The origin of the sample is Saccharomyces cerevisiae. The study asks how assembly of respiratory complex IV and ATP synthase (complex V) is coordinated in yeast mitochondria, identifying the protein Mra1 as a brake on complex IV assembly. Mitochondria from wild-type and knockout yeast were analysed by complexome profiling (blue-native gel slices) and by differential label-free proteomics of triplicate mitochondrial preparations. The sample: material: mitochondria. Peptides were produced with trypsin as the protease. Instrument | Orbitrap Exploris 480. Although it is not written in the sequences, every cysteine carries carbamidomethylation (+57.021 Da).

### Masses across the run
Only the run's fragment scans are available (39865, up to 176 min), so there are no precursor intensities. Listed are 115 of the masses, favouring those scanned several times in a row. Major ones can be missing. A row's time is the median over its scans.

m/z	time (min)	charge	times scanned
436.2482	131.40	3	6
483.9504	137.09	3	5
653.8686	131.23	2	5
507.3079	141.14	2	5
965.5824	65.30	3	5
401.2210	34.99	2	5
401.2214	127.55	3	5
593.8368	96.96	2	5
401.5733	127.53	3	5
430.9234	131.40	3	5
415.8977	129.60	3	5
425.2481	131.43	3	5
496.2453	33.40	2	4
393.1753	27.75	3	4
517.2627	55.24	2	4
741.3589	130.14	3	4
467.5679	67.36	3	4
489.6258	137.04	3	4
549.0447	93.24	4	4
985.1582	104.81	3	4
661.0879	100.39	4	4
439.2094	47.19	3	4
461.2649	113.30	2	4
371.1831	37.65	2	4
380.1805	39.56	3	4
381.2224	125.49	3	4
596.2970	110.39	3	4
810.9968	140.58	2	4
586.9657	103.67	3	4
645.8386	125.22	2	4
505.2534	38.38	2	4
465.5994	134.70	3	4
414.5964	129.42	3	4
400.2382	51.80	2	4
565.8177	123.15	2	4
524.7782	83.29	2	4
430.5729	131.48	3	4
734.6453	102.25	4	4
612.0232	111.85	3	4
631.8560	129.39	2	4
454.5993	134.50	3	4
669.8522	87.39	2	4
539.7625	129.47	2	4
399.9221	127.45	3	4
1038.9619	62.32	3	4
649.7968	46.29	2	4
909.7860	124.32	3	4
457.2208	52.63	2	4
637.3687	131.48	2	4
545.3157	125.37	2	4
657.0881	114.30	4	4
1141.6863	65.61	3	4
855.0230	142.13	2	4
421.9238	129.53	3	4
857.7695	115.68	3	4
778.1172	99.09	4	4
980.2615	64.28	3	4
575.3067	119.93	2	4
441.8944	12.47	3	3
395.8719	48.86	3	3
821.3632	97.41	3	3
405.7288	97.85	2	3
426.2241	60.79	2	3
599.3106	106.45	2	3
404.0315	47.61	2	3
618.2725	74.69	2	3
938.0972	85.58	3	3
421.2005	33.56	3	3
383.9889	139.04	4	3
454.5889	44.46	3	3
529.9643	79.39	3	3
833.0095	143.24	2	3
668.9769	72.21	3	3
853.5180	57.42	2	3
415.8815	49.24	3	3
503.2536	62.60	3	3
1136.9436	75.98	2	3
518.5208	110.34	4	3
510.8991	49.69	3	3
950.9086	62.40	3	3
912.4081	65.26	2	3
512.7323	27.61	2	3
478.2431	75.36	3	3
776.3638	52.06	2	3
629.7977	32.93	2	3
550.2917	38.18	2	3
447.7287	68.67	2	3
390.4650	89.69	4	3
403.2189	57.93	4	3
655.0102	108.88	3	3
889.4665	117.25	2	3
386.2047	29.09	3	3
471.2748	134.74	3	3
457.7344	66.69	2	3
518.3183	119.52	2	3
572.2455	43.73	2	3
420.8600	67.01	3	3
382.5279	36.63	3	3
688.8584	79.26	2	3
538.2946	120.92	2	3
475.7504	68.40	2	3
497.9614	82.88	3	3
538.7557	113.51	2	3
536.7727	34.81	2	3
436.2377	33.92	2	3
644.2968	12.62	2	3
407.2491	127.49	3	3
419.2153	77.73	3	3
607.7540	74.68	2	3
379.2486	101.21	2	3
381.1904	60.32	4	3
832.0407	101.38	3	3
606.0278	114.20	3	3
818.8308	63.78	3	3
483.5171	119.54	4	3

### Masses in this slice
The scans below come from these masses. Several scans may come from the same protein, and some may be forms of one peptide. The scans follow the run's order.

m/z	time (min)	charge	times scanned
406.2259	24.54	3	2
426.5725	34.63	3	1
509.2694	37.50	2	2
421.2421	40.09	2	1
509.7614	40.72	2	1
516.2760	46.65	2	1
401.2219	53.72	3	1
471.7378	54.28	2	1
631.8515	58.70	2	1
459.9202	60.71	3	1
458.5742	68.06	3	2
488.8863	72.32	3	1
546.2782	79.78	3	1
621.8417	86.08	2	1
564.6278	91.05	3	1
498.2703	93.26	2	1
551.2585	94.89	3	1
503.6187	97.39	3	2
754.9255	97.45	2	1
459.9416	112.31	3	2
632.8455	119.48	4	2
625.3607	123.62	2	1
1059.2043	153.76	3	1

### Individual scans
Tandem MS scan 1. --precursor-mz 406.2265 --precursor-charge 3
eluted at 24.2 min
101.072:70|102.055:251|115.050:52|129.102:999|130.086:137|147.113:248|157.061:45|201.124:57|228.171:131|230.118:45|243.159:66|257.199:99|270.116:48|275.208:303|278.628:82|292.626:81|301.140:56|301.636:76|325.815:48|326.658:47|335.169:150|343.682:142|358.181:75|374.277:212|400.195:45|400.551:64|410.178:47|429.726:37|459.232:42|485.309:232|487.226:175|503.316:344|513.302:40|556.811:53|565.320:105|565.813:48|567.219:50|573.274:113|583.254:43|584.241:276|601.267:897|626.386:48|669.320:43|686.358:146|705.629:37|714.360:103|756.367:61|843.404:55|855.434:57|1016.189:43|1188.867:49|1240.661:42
Rank 1: SNRENIEVKK [high]
Ions assigned: 102.055 E immonium, 129.102 y1-H2O, 130.086 y1-NH3, 147.113 y1, 228.171 int VK, 243.159 y4-H2O^2, 257.199 y2-H2O, 275.208 y2, 292.626 b5-NH3^2, 301.140 b5^2, 358.181 b3, 374.277 y3, 400.195 int NRE, 400.551 precursor-NH3^3, 459.232 a4, 485.309 y4-H2O, 487.226 b4, 503.316 y4, 556.811 y9-NH3^2, 565.320 y9^2, 573.274 a5, 583.254 b5-H2O, 584.241 b5-NH3, 601.267 b5, 686.358 a6, 714.360 b6, 843.404 b7

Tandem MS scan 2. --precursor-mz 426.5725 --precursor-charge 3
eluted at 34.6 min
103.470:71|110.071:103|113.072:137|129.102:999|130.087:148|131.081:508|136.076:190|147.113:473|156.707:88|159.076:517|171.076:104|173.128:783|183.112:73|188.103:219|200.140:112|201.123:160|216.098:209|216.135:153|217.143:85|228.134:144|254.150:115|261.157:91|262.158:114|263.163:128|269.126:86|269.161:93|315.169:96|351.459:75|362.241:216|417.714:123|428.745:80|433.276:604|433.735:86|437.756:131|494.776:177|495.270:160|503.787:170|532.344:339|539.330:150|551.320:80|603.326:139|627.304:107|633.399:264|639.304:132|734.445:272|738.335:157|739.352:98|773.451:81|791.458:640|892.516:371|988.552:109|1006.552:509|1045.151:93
Rank 1: ASINTGTTVASKK [high]
Ions assigned: 129.102 y1-H2O, 130.087 y1-NH3, 131.081 a2, 147.113 y1, 159.076 b2, 173.128 int SI-CO, 183.112 int SI-H2O, 188.103 int NT-CO, 200.140 int IN-CO, 201.123 int SI, 216.098 int NT, 216.135 int SK, 217.143 y4^2, 228.134 int IN, 254.150 b3-H2O, 315.169 int SIN, 362.241 y3, 433.276 y4, 437.756 y9-H2O^2, 494.776 y10-H2O^2, 495.270 y10-NH3^2, 503.787 y10^2, 532.344 y5, 551.320 y11-H2O^2, 627.304 b7-H2O, 633.399 y6, 734.445 y7, 773.451 y8-H2O, 791.458 y8, 892.516 y9, 988.552 y10-H2O, 1006.552 y10

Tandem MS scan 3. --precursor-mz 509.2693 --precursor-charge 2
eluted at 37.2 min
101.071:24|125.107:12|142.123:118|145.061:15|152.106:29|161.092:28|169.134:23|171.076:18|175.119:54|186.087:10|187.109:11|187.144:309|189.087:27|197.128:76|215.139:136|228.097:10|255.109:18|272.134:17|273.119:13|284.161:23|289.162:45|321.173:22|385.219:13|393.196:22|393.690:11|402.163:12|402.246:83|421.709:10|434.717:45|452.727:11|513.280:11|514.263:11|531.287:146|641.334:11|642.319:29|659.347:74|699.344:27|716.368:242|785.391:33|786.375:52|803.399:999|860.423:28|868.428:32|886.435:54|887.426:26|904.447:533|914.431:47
Rank 1: ITSGQELNR [high]
Ions assigned: 101.071 Q immonium, 145.061 int SG, 161.092 int TS-CO, 171.076 int TS-H2O, 175.119 y1, 186.087 int GQ, 187.144 a2, 189.087 int TS, 197.128 b2-H2O, 215.139 b2, 255.109 int SGQ-H2O, 272.134 y2-NH3, 273.119 int SGQ, 284.161 b3-H2O, 289.162 y2, 321.173 y5-H2O^2, 385.219 y3-NH3, 393.196 y7-H2O^2, 393.690 y7-NH3^2, 402.163 int SGQE, 402.246 y3, 452.727 y8^2, 513.280 y4-H2O, 514.263 y4-NH3, 531.287 y4, 641.334 y5-H2O, 642.319 y5-NH3, 659.347 y5, 699.344 y6-NH3, 716.368 y6, 785.391 y7-H2O, 786.375 y7-NH3, 803.399 y7, 886.435 y8-H2O, 887.426 y8-NH3, 904.447 y8

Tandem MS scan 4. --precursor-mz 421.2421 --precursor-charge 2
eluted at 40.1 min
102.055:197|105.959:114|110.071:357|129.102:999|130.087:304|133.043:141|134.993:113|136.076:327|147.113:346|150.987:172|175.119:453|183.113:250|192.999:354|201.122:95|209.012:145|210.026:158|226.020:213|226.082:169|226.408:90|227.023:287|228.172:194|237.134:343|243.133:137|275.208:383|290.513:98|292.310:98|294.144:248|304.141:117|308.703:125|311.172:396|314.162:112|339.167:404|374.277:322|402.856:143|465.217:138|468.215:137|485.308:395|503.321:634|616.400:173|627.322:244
Relative to scan 1, the neutral mass is about 375.19 Da lighter. Recurring here: that scan's y1, y2, y3 and y4. Shifted by that mass: that scan's b5 to 226.082 (b2 here), b6 to 339.167 (b3 here), b7 to 468.215 (b4 here).
Rank 1: (-18.01)-ENIEVKK [medium]
Ions assigned: 102.055 E immonium, 129.102 y1-H2O, 130.087 y1-NH3, 147.113 y1, 226.082 b2, 275.208 y2, 308.703 y5^2, 311.172 a3, 339.167 b3, 374.277 y3, 468.215 b4, 485.308 y4-H2O, 503.321 y4, 616.400 y5

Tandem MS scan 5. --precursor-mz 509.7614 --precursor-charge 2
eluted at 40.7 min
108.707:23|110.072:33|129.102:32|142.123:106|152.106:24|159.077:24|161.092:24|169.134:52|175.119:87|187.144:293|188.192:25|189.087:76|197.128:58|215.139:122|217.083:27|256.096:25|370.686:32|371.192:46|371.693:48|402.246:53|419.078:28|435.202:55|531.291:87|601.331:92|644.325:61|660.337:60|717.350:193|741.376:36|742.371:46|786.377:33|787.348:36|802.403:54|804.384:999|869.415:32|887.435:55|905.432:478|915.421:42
Relative to scan 3, this peptide measures about 0.98 Da heavier. Recurring here: scan 3's b2, y1, y3 and y4. Moved by the same mass: that scan's y5 to 660.337, y6 to 717.350, y7 to 804.384, y8 to 905.432.
Rank 1: ITSGQ(+0.98)ELNR [high]
Ions assigned: 161.092 int TS-CO, 175.119 y1, 187.144 a2, 189.087 int TS, 197.128 b2-H2O, 215.139 b2, 402.246 y3, 531.291 y4, 660.337 y5, 717.350 y6, 786.377 y7-H2O, 804.384 y7, 905.432 y8

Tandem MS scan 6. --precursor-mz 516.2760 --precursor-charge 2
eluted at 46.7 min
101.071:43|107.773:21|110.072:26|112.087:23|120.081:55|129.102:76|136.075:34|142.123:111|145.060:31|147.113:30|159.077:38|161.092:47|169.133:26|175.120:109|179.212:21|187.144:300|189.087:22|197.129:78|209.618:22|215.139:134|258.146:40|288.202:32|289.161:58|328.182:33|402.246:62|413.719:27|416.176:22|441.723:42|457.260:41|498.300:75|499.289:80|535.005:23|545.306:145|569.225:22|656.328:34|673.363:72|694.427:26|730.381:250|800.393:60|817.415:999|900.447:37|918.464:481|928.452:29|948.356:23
Relative to scan 3, the neutral mass is about 14.01 Da heavier. Shared peaks include scan 3's b2, y1, y2 and y3. Shifted by that mass: that scan's y4 to 545.306, y5 to 673.363, y6 to 730.381, y7 to 817.415, y8 to 918.464.
Rank 1: ITSGQE(+14.02)LNR [fairly high]
Ions assigned: 101.071 Q immonium, 112.087 R-NH3 immonium, 145.060 int SG, 161.092 int TS-CO, 175.120 y1, 187.144 a2, 189.087 int TS, 197.129 b2-H2O, 215.139 b2, 289.161 y2, 328.182 y5-H2O^2, 402.246 y3, 416.176 int SGQE(+14.02), 545.306 y4, 656.328 y5-NH3, 673.363 y5, 730.381 y6, 800.393 y7-NH3, 817.415 y7, 900.447 y8-H2O, 918.464 y8

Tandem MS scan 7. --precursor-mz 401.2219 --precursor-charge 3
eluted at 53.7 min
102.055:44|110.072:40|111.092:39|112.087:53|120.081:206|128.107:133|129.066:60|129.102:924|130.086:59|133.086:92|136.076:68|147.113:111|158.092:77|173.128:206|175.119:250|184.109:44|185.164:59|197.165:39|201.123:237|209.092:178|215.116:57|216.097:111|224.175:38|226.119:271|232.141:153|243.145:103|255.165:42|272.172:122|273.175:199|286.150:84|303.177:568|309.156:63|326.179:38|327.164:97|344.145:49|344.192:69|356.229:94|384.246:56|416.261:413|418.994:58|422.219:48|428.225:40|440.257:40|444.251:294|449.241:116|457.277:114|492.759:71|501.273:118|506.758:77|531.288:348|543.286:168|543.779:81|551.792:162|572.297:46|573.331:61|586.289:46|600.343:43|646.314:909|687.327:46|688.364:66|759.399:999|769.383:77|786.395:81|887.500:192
Rank 1: VTNKIDDIAGR [high]
Ions assigned: 112.087 R-NH3 immonium, 129.066 int AG, 158.092 y1-NH3, 173.128 a2, 175.119 y1, 201.123 b2, 215.116 y2-NH3, 216.097 int TN, 232.141 y2, 243.145 int NK, 286.150 y3-NH3, 303.177 y3, 344.145 int IDD, 344.192 int TNK, 356.229 int NKI, 416.261 y4, 444.251 y8^2, 457.277 int TNKI, 492.759 y9-NH3^2, 501.273 y9^2, 531.288 y5, 543.286 y10-NH3^2, 551.792 y10^2, 646.314 y6, 759.399 y7, 786.395 b7, 887.500 y8

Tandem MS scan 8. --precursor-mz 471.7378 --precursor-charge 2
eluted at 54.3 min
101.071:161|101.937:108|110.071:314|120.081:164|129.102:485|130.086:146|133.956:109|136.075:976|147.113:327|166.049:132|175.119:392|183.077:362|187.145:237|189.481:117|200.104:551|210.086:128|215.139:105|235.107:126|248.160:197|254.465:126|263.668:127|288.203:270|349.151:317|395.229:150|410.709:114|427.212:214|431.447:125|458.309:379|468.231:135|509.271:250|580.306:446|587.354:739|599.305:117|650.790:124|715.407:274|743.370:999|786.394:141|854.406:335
Rank 1: AQYANFTK [high]
Ions assigned: 101.071 Q immonium, 120.081 F immonium, 129.102 y1-H2O, 130.086 y1-NH3, 136.075 Y immonium, 147.113 y1, 183.077 b2-NH3, 200.104 b2, 235.107 int YA, 248.160 y2, 349.151 int YAN, 395.229 y3, 427.212 y7-H2O^2, 509.271 y4, 580.306 y5, 743.370 y6, 854.406 y7-NH3

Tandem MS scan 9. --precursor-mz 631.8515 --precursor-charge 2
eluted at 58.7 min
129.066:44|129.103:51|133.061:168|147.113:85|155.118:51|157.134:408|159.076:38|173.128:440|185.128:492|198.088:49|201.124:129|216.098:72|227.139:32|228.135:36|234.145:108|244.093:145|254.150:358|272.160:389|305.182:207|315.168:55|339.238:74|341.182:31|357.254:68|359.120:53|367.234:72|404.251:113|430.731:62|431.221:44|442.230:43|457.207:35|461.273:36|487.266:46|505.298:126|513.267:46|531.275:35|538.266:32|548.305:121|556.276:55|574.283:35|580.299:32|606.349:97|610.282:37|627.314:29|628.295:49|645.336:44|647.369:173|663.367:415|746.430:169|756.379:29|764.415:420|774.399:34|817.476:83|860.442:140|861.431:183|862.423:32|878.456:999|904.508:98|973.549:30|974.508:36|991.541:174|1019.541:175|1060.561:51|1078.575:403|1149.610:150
Rank 1: LASINTGTTVASK [high]
Ions assigned: 129.103 y1-H2O, 147.113 y1, 157.134 a2, 159.076 int AS, 173.128 int SI-CO, 185.128 b2, 198.088 int NT-H2O, 201.124 int SI, 216.098 int NT, 228.135 int IN, 234.145 y2, 254.150 b3-H2O, 272.160 b3, 305.182 y3, 315.168 int SIN, 367.234 b4-H2O, 404.251 y4, 430.731 y9-H2O^2, 431.221 y9-NH3^2, 487.266 y10-H2O^2, 505.298 y5, 531.275 y11-NH3^2, 606.349 y6, 663.367 y7, 764.415 y8, 860.442 y9-H2O, 861.431 y9-NH3, 878.456 y9, 974.508 y10-NH3, 991.541 y10, 1060.561 y11-H2O, 1078.575 y11, 1149.610 y12

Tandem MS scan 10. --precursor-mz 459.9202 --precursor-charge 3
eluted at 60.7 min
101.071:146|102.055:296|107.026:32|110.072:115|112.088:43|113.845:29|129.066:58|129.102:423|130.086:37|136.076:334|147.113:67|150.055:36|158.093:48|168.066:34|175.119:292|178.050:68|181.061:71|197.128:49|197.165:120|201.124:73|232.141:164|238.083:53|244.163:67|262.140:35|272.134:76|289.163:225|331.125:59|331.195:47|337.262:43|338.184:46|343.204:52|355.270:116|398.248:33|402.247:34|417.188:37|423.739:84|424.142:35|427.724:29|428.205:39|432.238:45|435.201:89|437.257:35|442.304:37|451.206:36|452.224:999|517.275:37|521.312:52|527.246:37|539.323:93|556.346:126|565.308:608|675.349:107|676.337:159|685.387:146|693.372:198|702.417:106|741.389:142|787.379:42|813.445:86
Rank 1: KILSNEQIYNR [high]
Ions assigned: 101.071 Q immonium, 102.055 E immonium, 112.088 R-NH3 immonium, 136.076 Y immonium, 158.093 y1-NH3, 175.119 y1, 201.124 int LS, 272.134 y2-NH3, 289.163 y2, 331.125 int SNE, 337.262 b3-H2O, 355.270 b3, 435.201 y3-NH3, 442.304 b4, 452.224 y3, 539.323 b5-NH3, 556.346 b5, 565.308 y4, 676.337 y5-NH3, 685.387 b6, 693.372 y5, 813.445 b7

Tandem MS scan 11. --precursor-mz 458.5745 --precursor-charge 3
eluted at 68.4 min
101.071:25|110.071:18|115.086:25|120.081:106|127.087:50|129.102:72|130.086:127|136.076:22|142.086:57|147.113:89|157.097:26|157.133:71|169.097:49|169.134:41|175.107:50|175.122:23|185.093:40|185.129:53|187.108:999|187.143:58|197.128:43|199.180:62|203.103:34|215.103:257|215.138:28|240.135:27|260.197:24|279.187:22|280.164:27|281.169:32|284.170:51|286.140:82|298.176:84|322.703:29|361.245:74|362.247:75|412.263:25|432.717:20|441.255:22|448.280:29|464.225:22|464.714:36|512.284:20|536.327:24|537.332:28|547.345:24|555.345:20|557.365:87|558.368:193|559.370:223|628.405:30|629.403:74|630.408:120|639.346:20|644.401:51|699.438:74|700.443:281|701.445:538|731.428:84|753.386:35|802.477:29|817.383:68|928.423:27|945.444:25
Rank 1: TTLIQSAM(+15.99)IDHK [fairly high]
Ions assigned: 101.071 Q immonium, 110.071 H immonium, 129.102 y1-H2O, 130.086 y1-NH3, 147.113 y1, 175.107 a2, 185.093 b2-H2O, 203.103 b2, 284.170 y2, 298.176 b3-H2O, 464.225 y8-H2O^2, 464.714 y8-NH3^2, 512.284 y4, 753.386 y7-CH4SO, 817.383 y7, 928.423 y8-NH3, 945.444 y8

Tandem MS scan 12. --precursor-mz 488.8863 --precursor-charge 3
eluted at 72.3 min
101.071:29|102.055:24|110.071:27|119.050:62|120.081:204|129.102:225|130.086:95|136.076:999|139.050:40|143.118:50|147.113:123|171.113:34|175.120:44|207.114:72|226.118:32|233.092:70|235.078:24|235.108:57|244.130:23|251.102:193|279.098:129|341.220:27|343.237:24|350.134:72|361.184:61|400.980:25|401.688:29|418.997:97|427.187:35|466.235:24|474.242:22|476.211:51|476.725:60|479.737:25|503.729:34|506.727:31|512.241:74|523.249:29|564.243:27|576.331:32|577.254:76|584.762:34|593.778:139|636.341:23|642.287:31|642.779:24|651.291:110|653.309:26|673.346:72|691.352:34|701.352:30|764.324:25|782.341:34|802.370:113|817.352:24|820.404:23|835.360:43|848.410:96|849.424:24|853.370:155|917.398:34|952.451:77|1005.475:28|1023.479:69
Rank 1: no confident match

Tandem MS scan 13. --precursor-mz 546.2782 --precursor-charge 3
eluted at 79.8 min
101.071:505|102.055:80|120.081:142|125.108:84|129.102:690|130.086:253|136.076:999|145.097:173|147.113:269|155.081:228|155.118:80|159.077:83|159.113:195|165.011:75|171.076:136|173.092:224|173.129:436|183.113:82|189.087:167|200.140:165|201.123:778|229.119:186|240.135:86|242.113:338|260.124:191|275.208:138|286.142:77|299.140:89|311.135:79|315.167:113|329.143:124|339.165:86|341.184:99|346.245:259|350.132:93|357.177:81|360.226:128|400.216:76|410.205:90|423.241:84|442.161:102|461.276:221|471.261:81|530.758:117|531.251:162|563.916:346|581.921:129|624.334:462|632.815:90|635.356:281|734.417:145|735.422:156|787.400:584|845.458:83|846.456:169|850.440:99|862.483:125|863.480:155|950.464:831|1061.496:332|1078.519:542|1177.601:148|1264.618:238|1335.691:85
Rank 1: LSTASVQYYYDAKK [high]
Ions assigned: 101.071 Q immonium, 129.102 y1-H2O, 130.086 y1-NH3, 136.076 Y immonium, 145.097 int TA-CO, 147.113 y1, 155.081 int TA-H2O, 159.077 int AS, 171.076 int ST-H2O, 173.092 int TA, 173.129 a2, 183.113 b2-H2O, 189.087 int ST, 200.140 int AK, 201.123 b2, 242.113 int STA-H2O, 260.124 int STA, 275.208 y2, 315.167 int SVQ, 346.245 y3, 350.132 int YDA, 442.161 int YYD, 461.276 y4, 530.758 y8-H2O^2, 531.251 y8-NH3^2, 624.334 y5, 632.815 y10^2, 787.400 y6, 850.440 b8, 950.464 y7, 1061.496 y8-NH3, 1078.519 y8, 1177.601 y9, 1264.618 y10

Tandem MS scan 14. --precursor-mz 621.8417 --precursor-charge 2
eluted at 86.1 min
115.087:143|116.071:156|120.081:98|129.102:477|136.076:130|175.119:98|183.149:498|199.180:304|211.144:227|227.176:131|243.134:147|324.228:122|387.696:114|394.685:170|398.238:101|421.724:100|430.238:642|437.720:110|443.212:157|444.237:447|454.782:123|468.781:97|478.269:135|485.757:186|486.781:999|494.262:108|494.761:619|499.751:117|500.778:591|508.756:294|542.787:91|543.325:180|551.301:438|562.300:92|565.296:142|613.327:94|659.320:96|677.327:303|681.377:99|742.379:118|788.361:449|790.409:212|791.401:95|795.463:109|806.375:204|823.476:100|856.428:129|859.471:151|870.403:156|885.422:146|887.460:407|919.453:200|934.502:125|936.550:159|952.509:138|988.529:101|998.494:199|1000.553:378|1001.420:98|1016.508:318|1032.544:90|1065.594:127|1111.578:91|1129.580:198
Rank 1: unknown

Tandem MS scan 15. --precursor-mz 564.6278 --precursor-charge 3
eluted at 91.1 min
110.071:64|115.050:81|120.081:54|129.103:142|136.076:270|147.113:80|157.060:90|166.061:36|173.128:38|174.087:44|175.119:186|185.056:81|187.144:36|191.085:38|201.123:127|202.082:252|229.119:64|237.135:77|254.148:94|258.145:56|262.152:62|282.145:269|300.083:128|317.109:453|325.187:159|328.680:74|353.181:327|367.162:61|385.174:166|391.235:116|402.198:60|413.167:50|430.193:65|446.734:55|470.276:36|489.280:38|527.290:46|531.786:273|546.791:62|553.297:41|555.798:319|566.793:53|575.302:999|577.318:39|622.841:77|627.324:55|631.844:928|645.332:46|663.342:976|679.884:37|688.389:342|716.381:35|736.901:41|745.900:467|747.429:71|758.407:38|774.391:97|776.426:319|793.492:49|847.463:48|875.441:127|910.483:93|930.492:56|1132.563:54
Rank 1: SNDLLSGLTGSSQTRR [high]
Ions assigned: 173.128 int LS-CO, 174.087 a2, 175.119 y1, 185.056 b2-NH3, 201.123 int LS, 202.082 b2, 229.119 int DL, 258.145 int LSG, 300.083 b3-NH3, 317.109 b3, 402.198 a4, 413.167 b4-NH3, 430.193 b4, 446.734 y8^2, 531.786 y10^2, 566.793 y11-NH3^2, 575.302 y11^2, 622.841 y12-H2O^2, 631.844 y12^2, 688.389 y13^2, 716.381 y6-H2O, 736.901 y14-H2O^2, 745.900 y14^2, 774.391 y7-NH3, 875.441 y8-NH3

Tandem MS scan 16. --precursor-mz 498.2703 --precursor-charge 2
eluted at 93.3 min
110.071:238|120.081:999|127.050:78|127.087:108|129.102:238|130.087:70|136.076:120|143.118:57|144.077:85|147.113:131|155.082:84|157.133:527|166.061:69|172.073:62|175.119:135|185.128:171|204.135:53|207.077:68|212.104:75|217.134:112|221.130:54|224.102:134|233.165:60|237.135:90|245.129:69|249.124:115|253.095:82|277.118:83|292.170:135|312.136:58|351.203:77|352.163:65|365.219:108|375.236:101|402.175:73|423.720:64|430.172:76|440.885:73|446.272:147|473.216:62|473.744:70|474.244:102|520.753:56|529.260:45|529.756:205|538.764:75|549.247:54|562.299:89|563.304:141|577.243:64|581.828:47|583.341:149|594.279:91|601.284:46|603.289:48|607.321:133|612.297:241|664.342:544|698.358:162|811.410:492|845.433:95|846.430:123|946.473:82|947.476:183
Rank 1: ALFGGNAFAK [high]
Ions assigned: 120.081 F immonium, 129.102 y1-H2O, 130.087 y1-NH3, 147.113 y1, 157.133 a2, 185.128 b2, 365.219 y3, 607.321 y6, 664.342 y7, 811.410 y8

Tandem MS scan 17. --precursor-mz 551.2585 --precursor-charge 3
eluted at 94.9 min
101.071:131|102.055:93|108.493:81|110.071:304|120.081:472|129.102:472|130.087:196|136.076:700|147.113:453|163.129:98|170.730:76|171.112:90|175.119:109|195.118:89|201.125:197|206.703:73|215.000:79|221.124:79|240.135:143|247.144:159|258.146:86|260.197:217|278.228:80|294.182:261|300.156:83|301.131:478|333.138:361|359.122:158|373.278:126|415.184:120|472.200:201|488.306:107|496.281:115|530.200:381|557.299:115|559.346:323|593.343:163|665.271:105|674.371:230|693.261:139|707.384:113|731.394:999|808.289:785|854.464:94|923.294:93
Rank 1: YHNDYDLGDADLIK [high]
Ions assigned: 110.071 H immonium, 129.102 y1-H2O, 130.087 y1-NH3, 136.076 Y immonium, 147.113 y1, 171.112 int LG, 260.197 y2, 300.156 int ADL, 301.131 b2, 359.122 int GDAD, 373.278 y3, 415.184 int DADL, 488.306 y4, 530.200 b4, 559.346 y5, 665.271 a5, 674.371 y6, 693.261 b5, 731.394 y7, 808.289 b6

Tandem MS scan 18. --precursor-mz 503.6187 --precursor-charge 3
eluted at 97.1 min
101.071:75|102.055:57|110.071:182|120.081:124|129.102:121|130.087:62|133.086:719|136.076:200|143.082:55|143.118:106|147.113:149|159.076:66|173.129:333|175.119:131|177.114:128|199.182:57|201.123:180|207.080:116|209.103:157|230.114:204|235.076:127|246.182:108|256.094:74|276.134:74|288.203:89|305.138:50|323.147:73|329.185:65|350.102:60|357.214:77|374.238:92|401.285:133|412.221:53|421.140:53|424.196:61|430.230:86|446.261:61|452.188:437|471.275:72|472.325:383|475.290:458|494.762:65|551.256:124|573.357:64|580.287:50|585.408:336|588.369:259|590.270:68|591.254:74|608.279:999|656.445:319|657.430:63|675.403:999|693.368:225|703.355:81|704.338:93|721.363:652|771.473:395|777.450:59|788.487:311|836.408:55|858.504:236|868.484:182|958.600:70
Rank 1: HANEVGLLSITQVK [high]
Ions assigned: 101.071 Q immonium, 102.055 E immonium, 110.071 H immonium, 129.102 y1-H2O, 130.087 y1-NH3, 147.113 y1, 173.129 int LS-CO, 201.123 int LS, 209.103 b2, 230.114 int TQ, 246.182 y2, 276.134 b5^2, 305.138 b3-H2O, 323.147 b3, 357.214 y3-NH3, 374.238 y3, 424.196 a4, 430.230 int SITQ, 452.188 b4, 475.290 y4, 551.256 b5, 580.287 a6, 588.369 y5, 590.270 b6-H2O, 591.254 b6-NH3, 608.279 b6, 675.403 y6, 693.368 a7, 703.355 b7-H2O, 704.338 b7-NH3, 721.363 b7, 788.487 y7, 958.600 y9
Probably mixed in: M(+15.99)SDALALLR/2 at m/z 503.27, with 175.119 y1, 235.076 b2, 288.203 y2, 350.102 b3, 401.285 y3, 421.140 b4, 472.325 y4, 585.408 y5, 656.445 y6, 771.473 y7, 858.504 y8

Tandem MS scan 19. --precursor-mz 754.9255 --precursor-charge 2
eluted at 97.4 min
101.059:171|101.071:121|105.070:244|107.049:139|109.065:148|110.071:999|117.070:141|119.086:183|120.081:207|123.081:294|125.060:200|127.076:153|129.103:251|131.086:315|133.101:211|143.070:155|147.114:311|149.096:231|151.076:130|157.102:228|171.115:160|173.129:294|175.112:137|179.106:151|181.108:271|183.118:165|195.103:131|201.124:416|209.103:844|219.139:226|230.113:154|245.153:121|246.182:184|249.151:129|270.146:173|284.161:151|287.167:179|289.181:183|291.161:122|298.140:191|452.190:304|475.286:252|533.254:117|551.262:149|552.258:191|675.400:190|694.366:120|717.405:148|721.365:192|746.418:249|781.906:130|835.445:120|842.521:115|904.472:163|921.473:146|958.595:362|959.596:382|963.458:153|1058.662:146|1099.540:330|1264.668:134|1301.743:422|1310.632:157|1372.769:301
Same neutral mass as scan 18, at another charge and at about the same time. Shared peaks include scan 18's b4, b5, b7, y1, y2, y4, y6 and y9.
Rank 1: HANEVGLLSITQVK [high]
Ions assigned: 101.071 Q immonium, 110.071 H immonium, 129.103 y1-H2O, 147.114 y1, 181.108 a2, 209.103 b2, 246.182 y2, 452.190 b4, 475.286 y4, 533.254 b5-H2O, 551.262 b5, 675.400 y6, 721.365 b7, 746.418 precursor-NH3^2, 921.473 b9, 958.595 y9, 959.596 y9 isotope

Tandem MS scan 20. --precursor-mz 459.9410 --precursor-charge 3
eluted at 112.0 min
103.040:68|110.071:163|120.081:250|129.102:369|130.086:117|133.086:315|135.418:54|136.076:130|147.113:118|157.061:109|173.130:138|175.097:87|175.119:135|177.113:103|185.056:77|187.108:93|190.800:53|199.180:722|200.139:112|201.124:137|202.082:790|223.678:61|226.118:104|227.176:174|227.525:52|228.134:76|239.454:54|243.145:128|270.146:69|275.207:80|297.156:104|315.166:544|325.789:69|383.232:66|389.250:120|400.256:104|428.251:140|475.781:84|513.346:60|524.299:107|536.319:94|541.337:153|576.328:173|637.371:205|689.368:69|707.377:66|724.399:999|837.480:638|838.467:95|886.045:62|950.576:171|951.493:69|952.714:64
Rank 1: LLSNLLSTFNKK [high]
Ions assigned: 120.081 F immonium, 129.102 y1-H2O, 130.086 y1-NH3, 147.113 y1, 173.130 int LS-CO, 199.180 a2, 200.139 int NL-CO, 201.124 int LS, 202.082 int SN, 227.176 b2, 228.134 int NL, 243.145 int NK, 275.207 y2, 297.156 int LSN-H2O, 315.166 int LSN, 389.250 y3, 400.256 a4, 428.251 b4, 475.781 y8^2, 524.299 b5-NH3, 536.319 y4, 541.337 b5, 576.328 y10^2, 637.371 y5, 707.377 y6-NH3, 724.399 y6, 837.480 y7, 950.576 y8

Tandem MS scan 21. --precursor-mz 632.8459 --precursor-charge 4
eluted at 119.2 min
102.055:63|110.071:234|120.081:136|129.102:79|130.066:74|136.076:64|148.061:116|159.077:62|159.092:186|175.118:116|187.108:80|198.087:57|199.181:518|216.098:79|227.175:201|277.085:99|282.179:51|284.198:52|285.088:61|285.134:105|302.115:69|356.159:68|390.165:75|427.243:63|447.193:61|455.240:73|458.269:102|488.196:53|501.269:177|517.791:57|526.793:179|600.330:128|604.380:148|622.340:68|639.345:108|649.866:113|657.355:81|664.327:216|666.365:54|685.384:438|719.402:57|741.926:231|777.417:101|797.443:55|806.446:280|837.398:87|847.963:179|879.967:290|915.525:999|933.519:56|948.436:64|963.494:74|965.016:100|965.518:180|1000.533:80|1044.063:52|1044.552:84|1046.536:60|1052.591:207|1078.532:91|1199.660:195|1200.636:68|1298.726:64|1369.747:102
Rank 1: LLGSASAGIM(+15.99)EIAVFHPVDTISKR [high]
Ions assigned: 102.055 E immonium, 110.071 H immonium, 120.081 F immonium, 159.077 int SA, 175.118 y1, 198.087 int GSA-H2O, 199.181 a2, 216.098 int GSA, 227.175 b2, 277.085 int M(+15.99)E, 284.198 b3, 285.134 int FH, 447.193 int GIM(+15.99)E, 455.240 int AVFH, 458.269 y8^2, 517.791 y9-H2O^2, 526.793 y9^2, 600.330 b7, 604.380 y5, 639.345 b8-H2O, 649.866 y11^2, 657.355 b8, 685.384 y12^2, 719.402 y6, 741.926 y13^2, 797.443 y14-H2O^2, 806.446 y14^2, 847.963 y15-CH4SO^2, 879.967 y15^2, 915.525 y8, 965.016 y17^2, 965.518 y17^2 isotope, 1000.533 y18^2, 1044.063 y19^2, 1046.536 b11, 1052.591 y9, 1199.660 y10, 1298.726 y11, 1369.747 y12

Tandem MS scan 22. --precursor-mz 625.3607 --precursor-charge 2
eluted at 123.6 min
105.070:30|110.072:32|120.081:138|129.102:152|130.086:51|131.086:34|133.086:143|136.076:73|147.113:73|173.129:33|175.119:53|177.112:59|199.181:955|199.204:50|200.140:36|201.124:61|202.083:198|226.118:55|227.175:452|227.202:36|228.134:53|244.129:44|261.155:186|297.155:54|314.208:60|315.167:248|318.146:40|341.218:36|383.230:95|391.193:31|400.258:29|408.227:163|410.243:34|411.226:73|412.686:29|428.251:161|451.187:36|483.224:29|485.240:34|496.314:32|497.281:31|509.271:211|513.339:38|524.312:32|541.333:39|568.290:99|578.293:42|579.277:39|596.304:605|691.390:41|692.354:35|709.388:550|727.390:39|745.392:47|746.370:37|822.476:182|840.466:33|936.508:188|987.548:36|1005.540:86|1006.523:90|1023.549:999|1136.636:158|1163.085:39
Relative to scan 20, this peptide measures about 128.09 Da lighter. The peaks in common include scan 20's b2, b4, b5 and y1. Moved by the same mass: that scan's y3 to 261.155 (y2 here), y4 to 408.227 (y3 here), y5 to 509.271 (y4 here), y6 to 596.304 (y5 here), y7 to 709.388 (y6 here).
Rank 1: LLSNLLSTFNK [high]
Ions assigned: 120.081 F immonium, 129.102 y1-H2O, 130.086 y1-NH3, 147.113 y1, 173.129 int LS-CO, 199.181 a2, 200.140 int NL-CO, 201.124 int LS, 202.083 int SN, 227.175 b2, 228.134 int NL, 244.129 y2-NH3, 261.155 y2, 297.155 int LSN-H2O, 314.208 b3, 315.167 int LSN, 341.218 int NLL, 391.193 y3-NH3, 400.258 a4, 408.227 y3, 410.243 b4-H2O, 411.226 b4-NH3, 428.251 b4, 509.271 y4, 513.339 a5, 524.312 b5-NH3, 541.333 b5, 578.293 y5-H2O, 579.277 y5-NH3, 596.304 y5, 692.354 y6-NH3, 709.388 y6, 822.476 y7, 936.508 y8, 1005.540 y9-H2O, 1006.523 y9-NH3, 1023.549 y9, 1136.636 y10

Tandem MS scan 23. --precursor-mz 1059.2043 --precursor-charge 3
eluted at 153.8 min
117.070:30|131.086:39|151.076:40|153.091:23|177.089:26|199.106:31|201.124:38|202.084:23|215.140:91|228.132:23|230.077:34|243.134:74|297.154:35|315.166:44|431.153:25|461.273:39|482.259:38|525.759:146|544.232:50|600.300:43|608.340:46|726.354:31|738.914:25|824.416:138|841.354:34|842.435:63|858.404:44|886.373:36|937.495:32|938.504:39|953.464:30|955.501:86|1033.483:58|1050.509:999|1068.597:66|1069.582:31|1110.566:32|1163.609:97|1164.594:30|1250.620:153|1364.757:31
Rank 1: EIIGSLNDLINSLNDSNLSIPESEFNSIK [fairly high]
Ions assigned: 201.124 int SL, 202.084 int NS, 215.140 a2, 230.077 int ND, 243.134 b2, 297.154 int SLN-H2O, 315.166 int SLN, 431.153 int NDSN, 461.273 y4, 482.259 b5-H2O, 525.759 y9^2, 608.340 y5, 824.416 y7, 842.435 b8, 937.495 b9-H2O, 953.464 y8, 955.501 b9, 1033.483 y9-NH3, 1050.509 y9, 1068.597 b10, 1163.609 y10, 1250.620 y11, 1364.757 b13-H2O

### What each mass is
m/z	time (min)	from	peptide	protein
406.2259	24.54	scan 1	SNRENIEVKK	MIC60
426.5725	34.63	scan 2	ASINTGTTVASKK	MIC60
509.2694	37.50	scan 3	ITSGQELNR	GGC1
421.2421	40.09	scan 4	(-18.01)-ENIEVKK (uncertain)	MIC60, if the peptide is right
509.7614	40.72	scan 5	ITSGQ(+0.98)ELNR	GGC1
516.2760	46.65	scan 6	ITSGQE(+14.02)LNR	GGC1
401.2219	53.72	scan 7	VTNKIDDIAGR	MIC26
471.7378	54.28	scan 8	AQYANFTK	PXA2
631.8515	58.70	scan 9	LASINTGTTVASK	MIC60
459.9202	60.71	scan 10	KILSNEQIYNR	MIC60
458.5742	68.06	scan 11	TTLIQSAM(+15.99)IDHK	YFR045W (or a close relative)
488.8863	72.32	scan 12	unknown	-
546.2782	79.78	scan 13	LSTASVQYYYDAKK	MIC26
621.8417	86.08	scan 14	unknown	-
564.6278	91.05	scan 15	SNDLLSGLTGSSQTRR	MIC60
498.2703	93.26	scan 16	ALFGGNAFAK	GGC1
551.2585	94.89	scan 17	YHNDYDLGDADLIK	PXA2
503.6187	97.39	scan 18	HANEVGLLSITQVK	MIC60
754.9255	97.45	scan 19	HANEVGLLSITQVK	MIC60
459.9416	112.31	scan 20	LLSNLLSTFNKK	MIC60
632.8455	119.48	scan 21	LLGSASAGIM(+15.99)EIAVFHPVDTISKR	GGC1
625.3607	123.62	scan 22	LLSNLLSTFNK	MIC60
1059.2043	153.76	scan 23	EIIGSLNDLINSLNDSNLSIPESEFNSIK	MIC60

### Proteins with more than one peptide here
- Scans 1, 2, 9, 10, 15, 18, 19, 20, 22 and 23: 9 peptides of MICOS complex subunit MIC60 (MIC60, P36112). These scans cover residues 17-30, 103-128, 148-176, 265-278, 359-370 and 423-433 of its 540 residues. Scan 4 may belong here too.
- Scans 3, 5, 6, 16 and 21: 3 peptides of Mitochondrial GTP/GDP carrier protein 1 (GGC1, P38988). These scans cover residues 14-37, 45-53 and 187-196 of its 300 residues.
- Scans 7 and 13: 2 peptides of MICOS subunit MIC26 (MIC26, P50087). These scans cover residues 87-97 and 198-211 of its 233 residues.
- Scans 8 and 17: 2 peptides of Peroxisomal long-chain fatty acid import protein 1 (PXA2, P34230). These scans cover residues 158-165 and 581-594 of its 853 residues.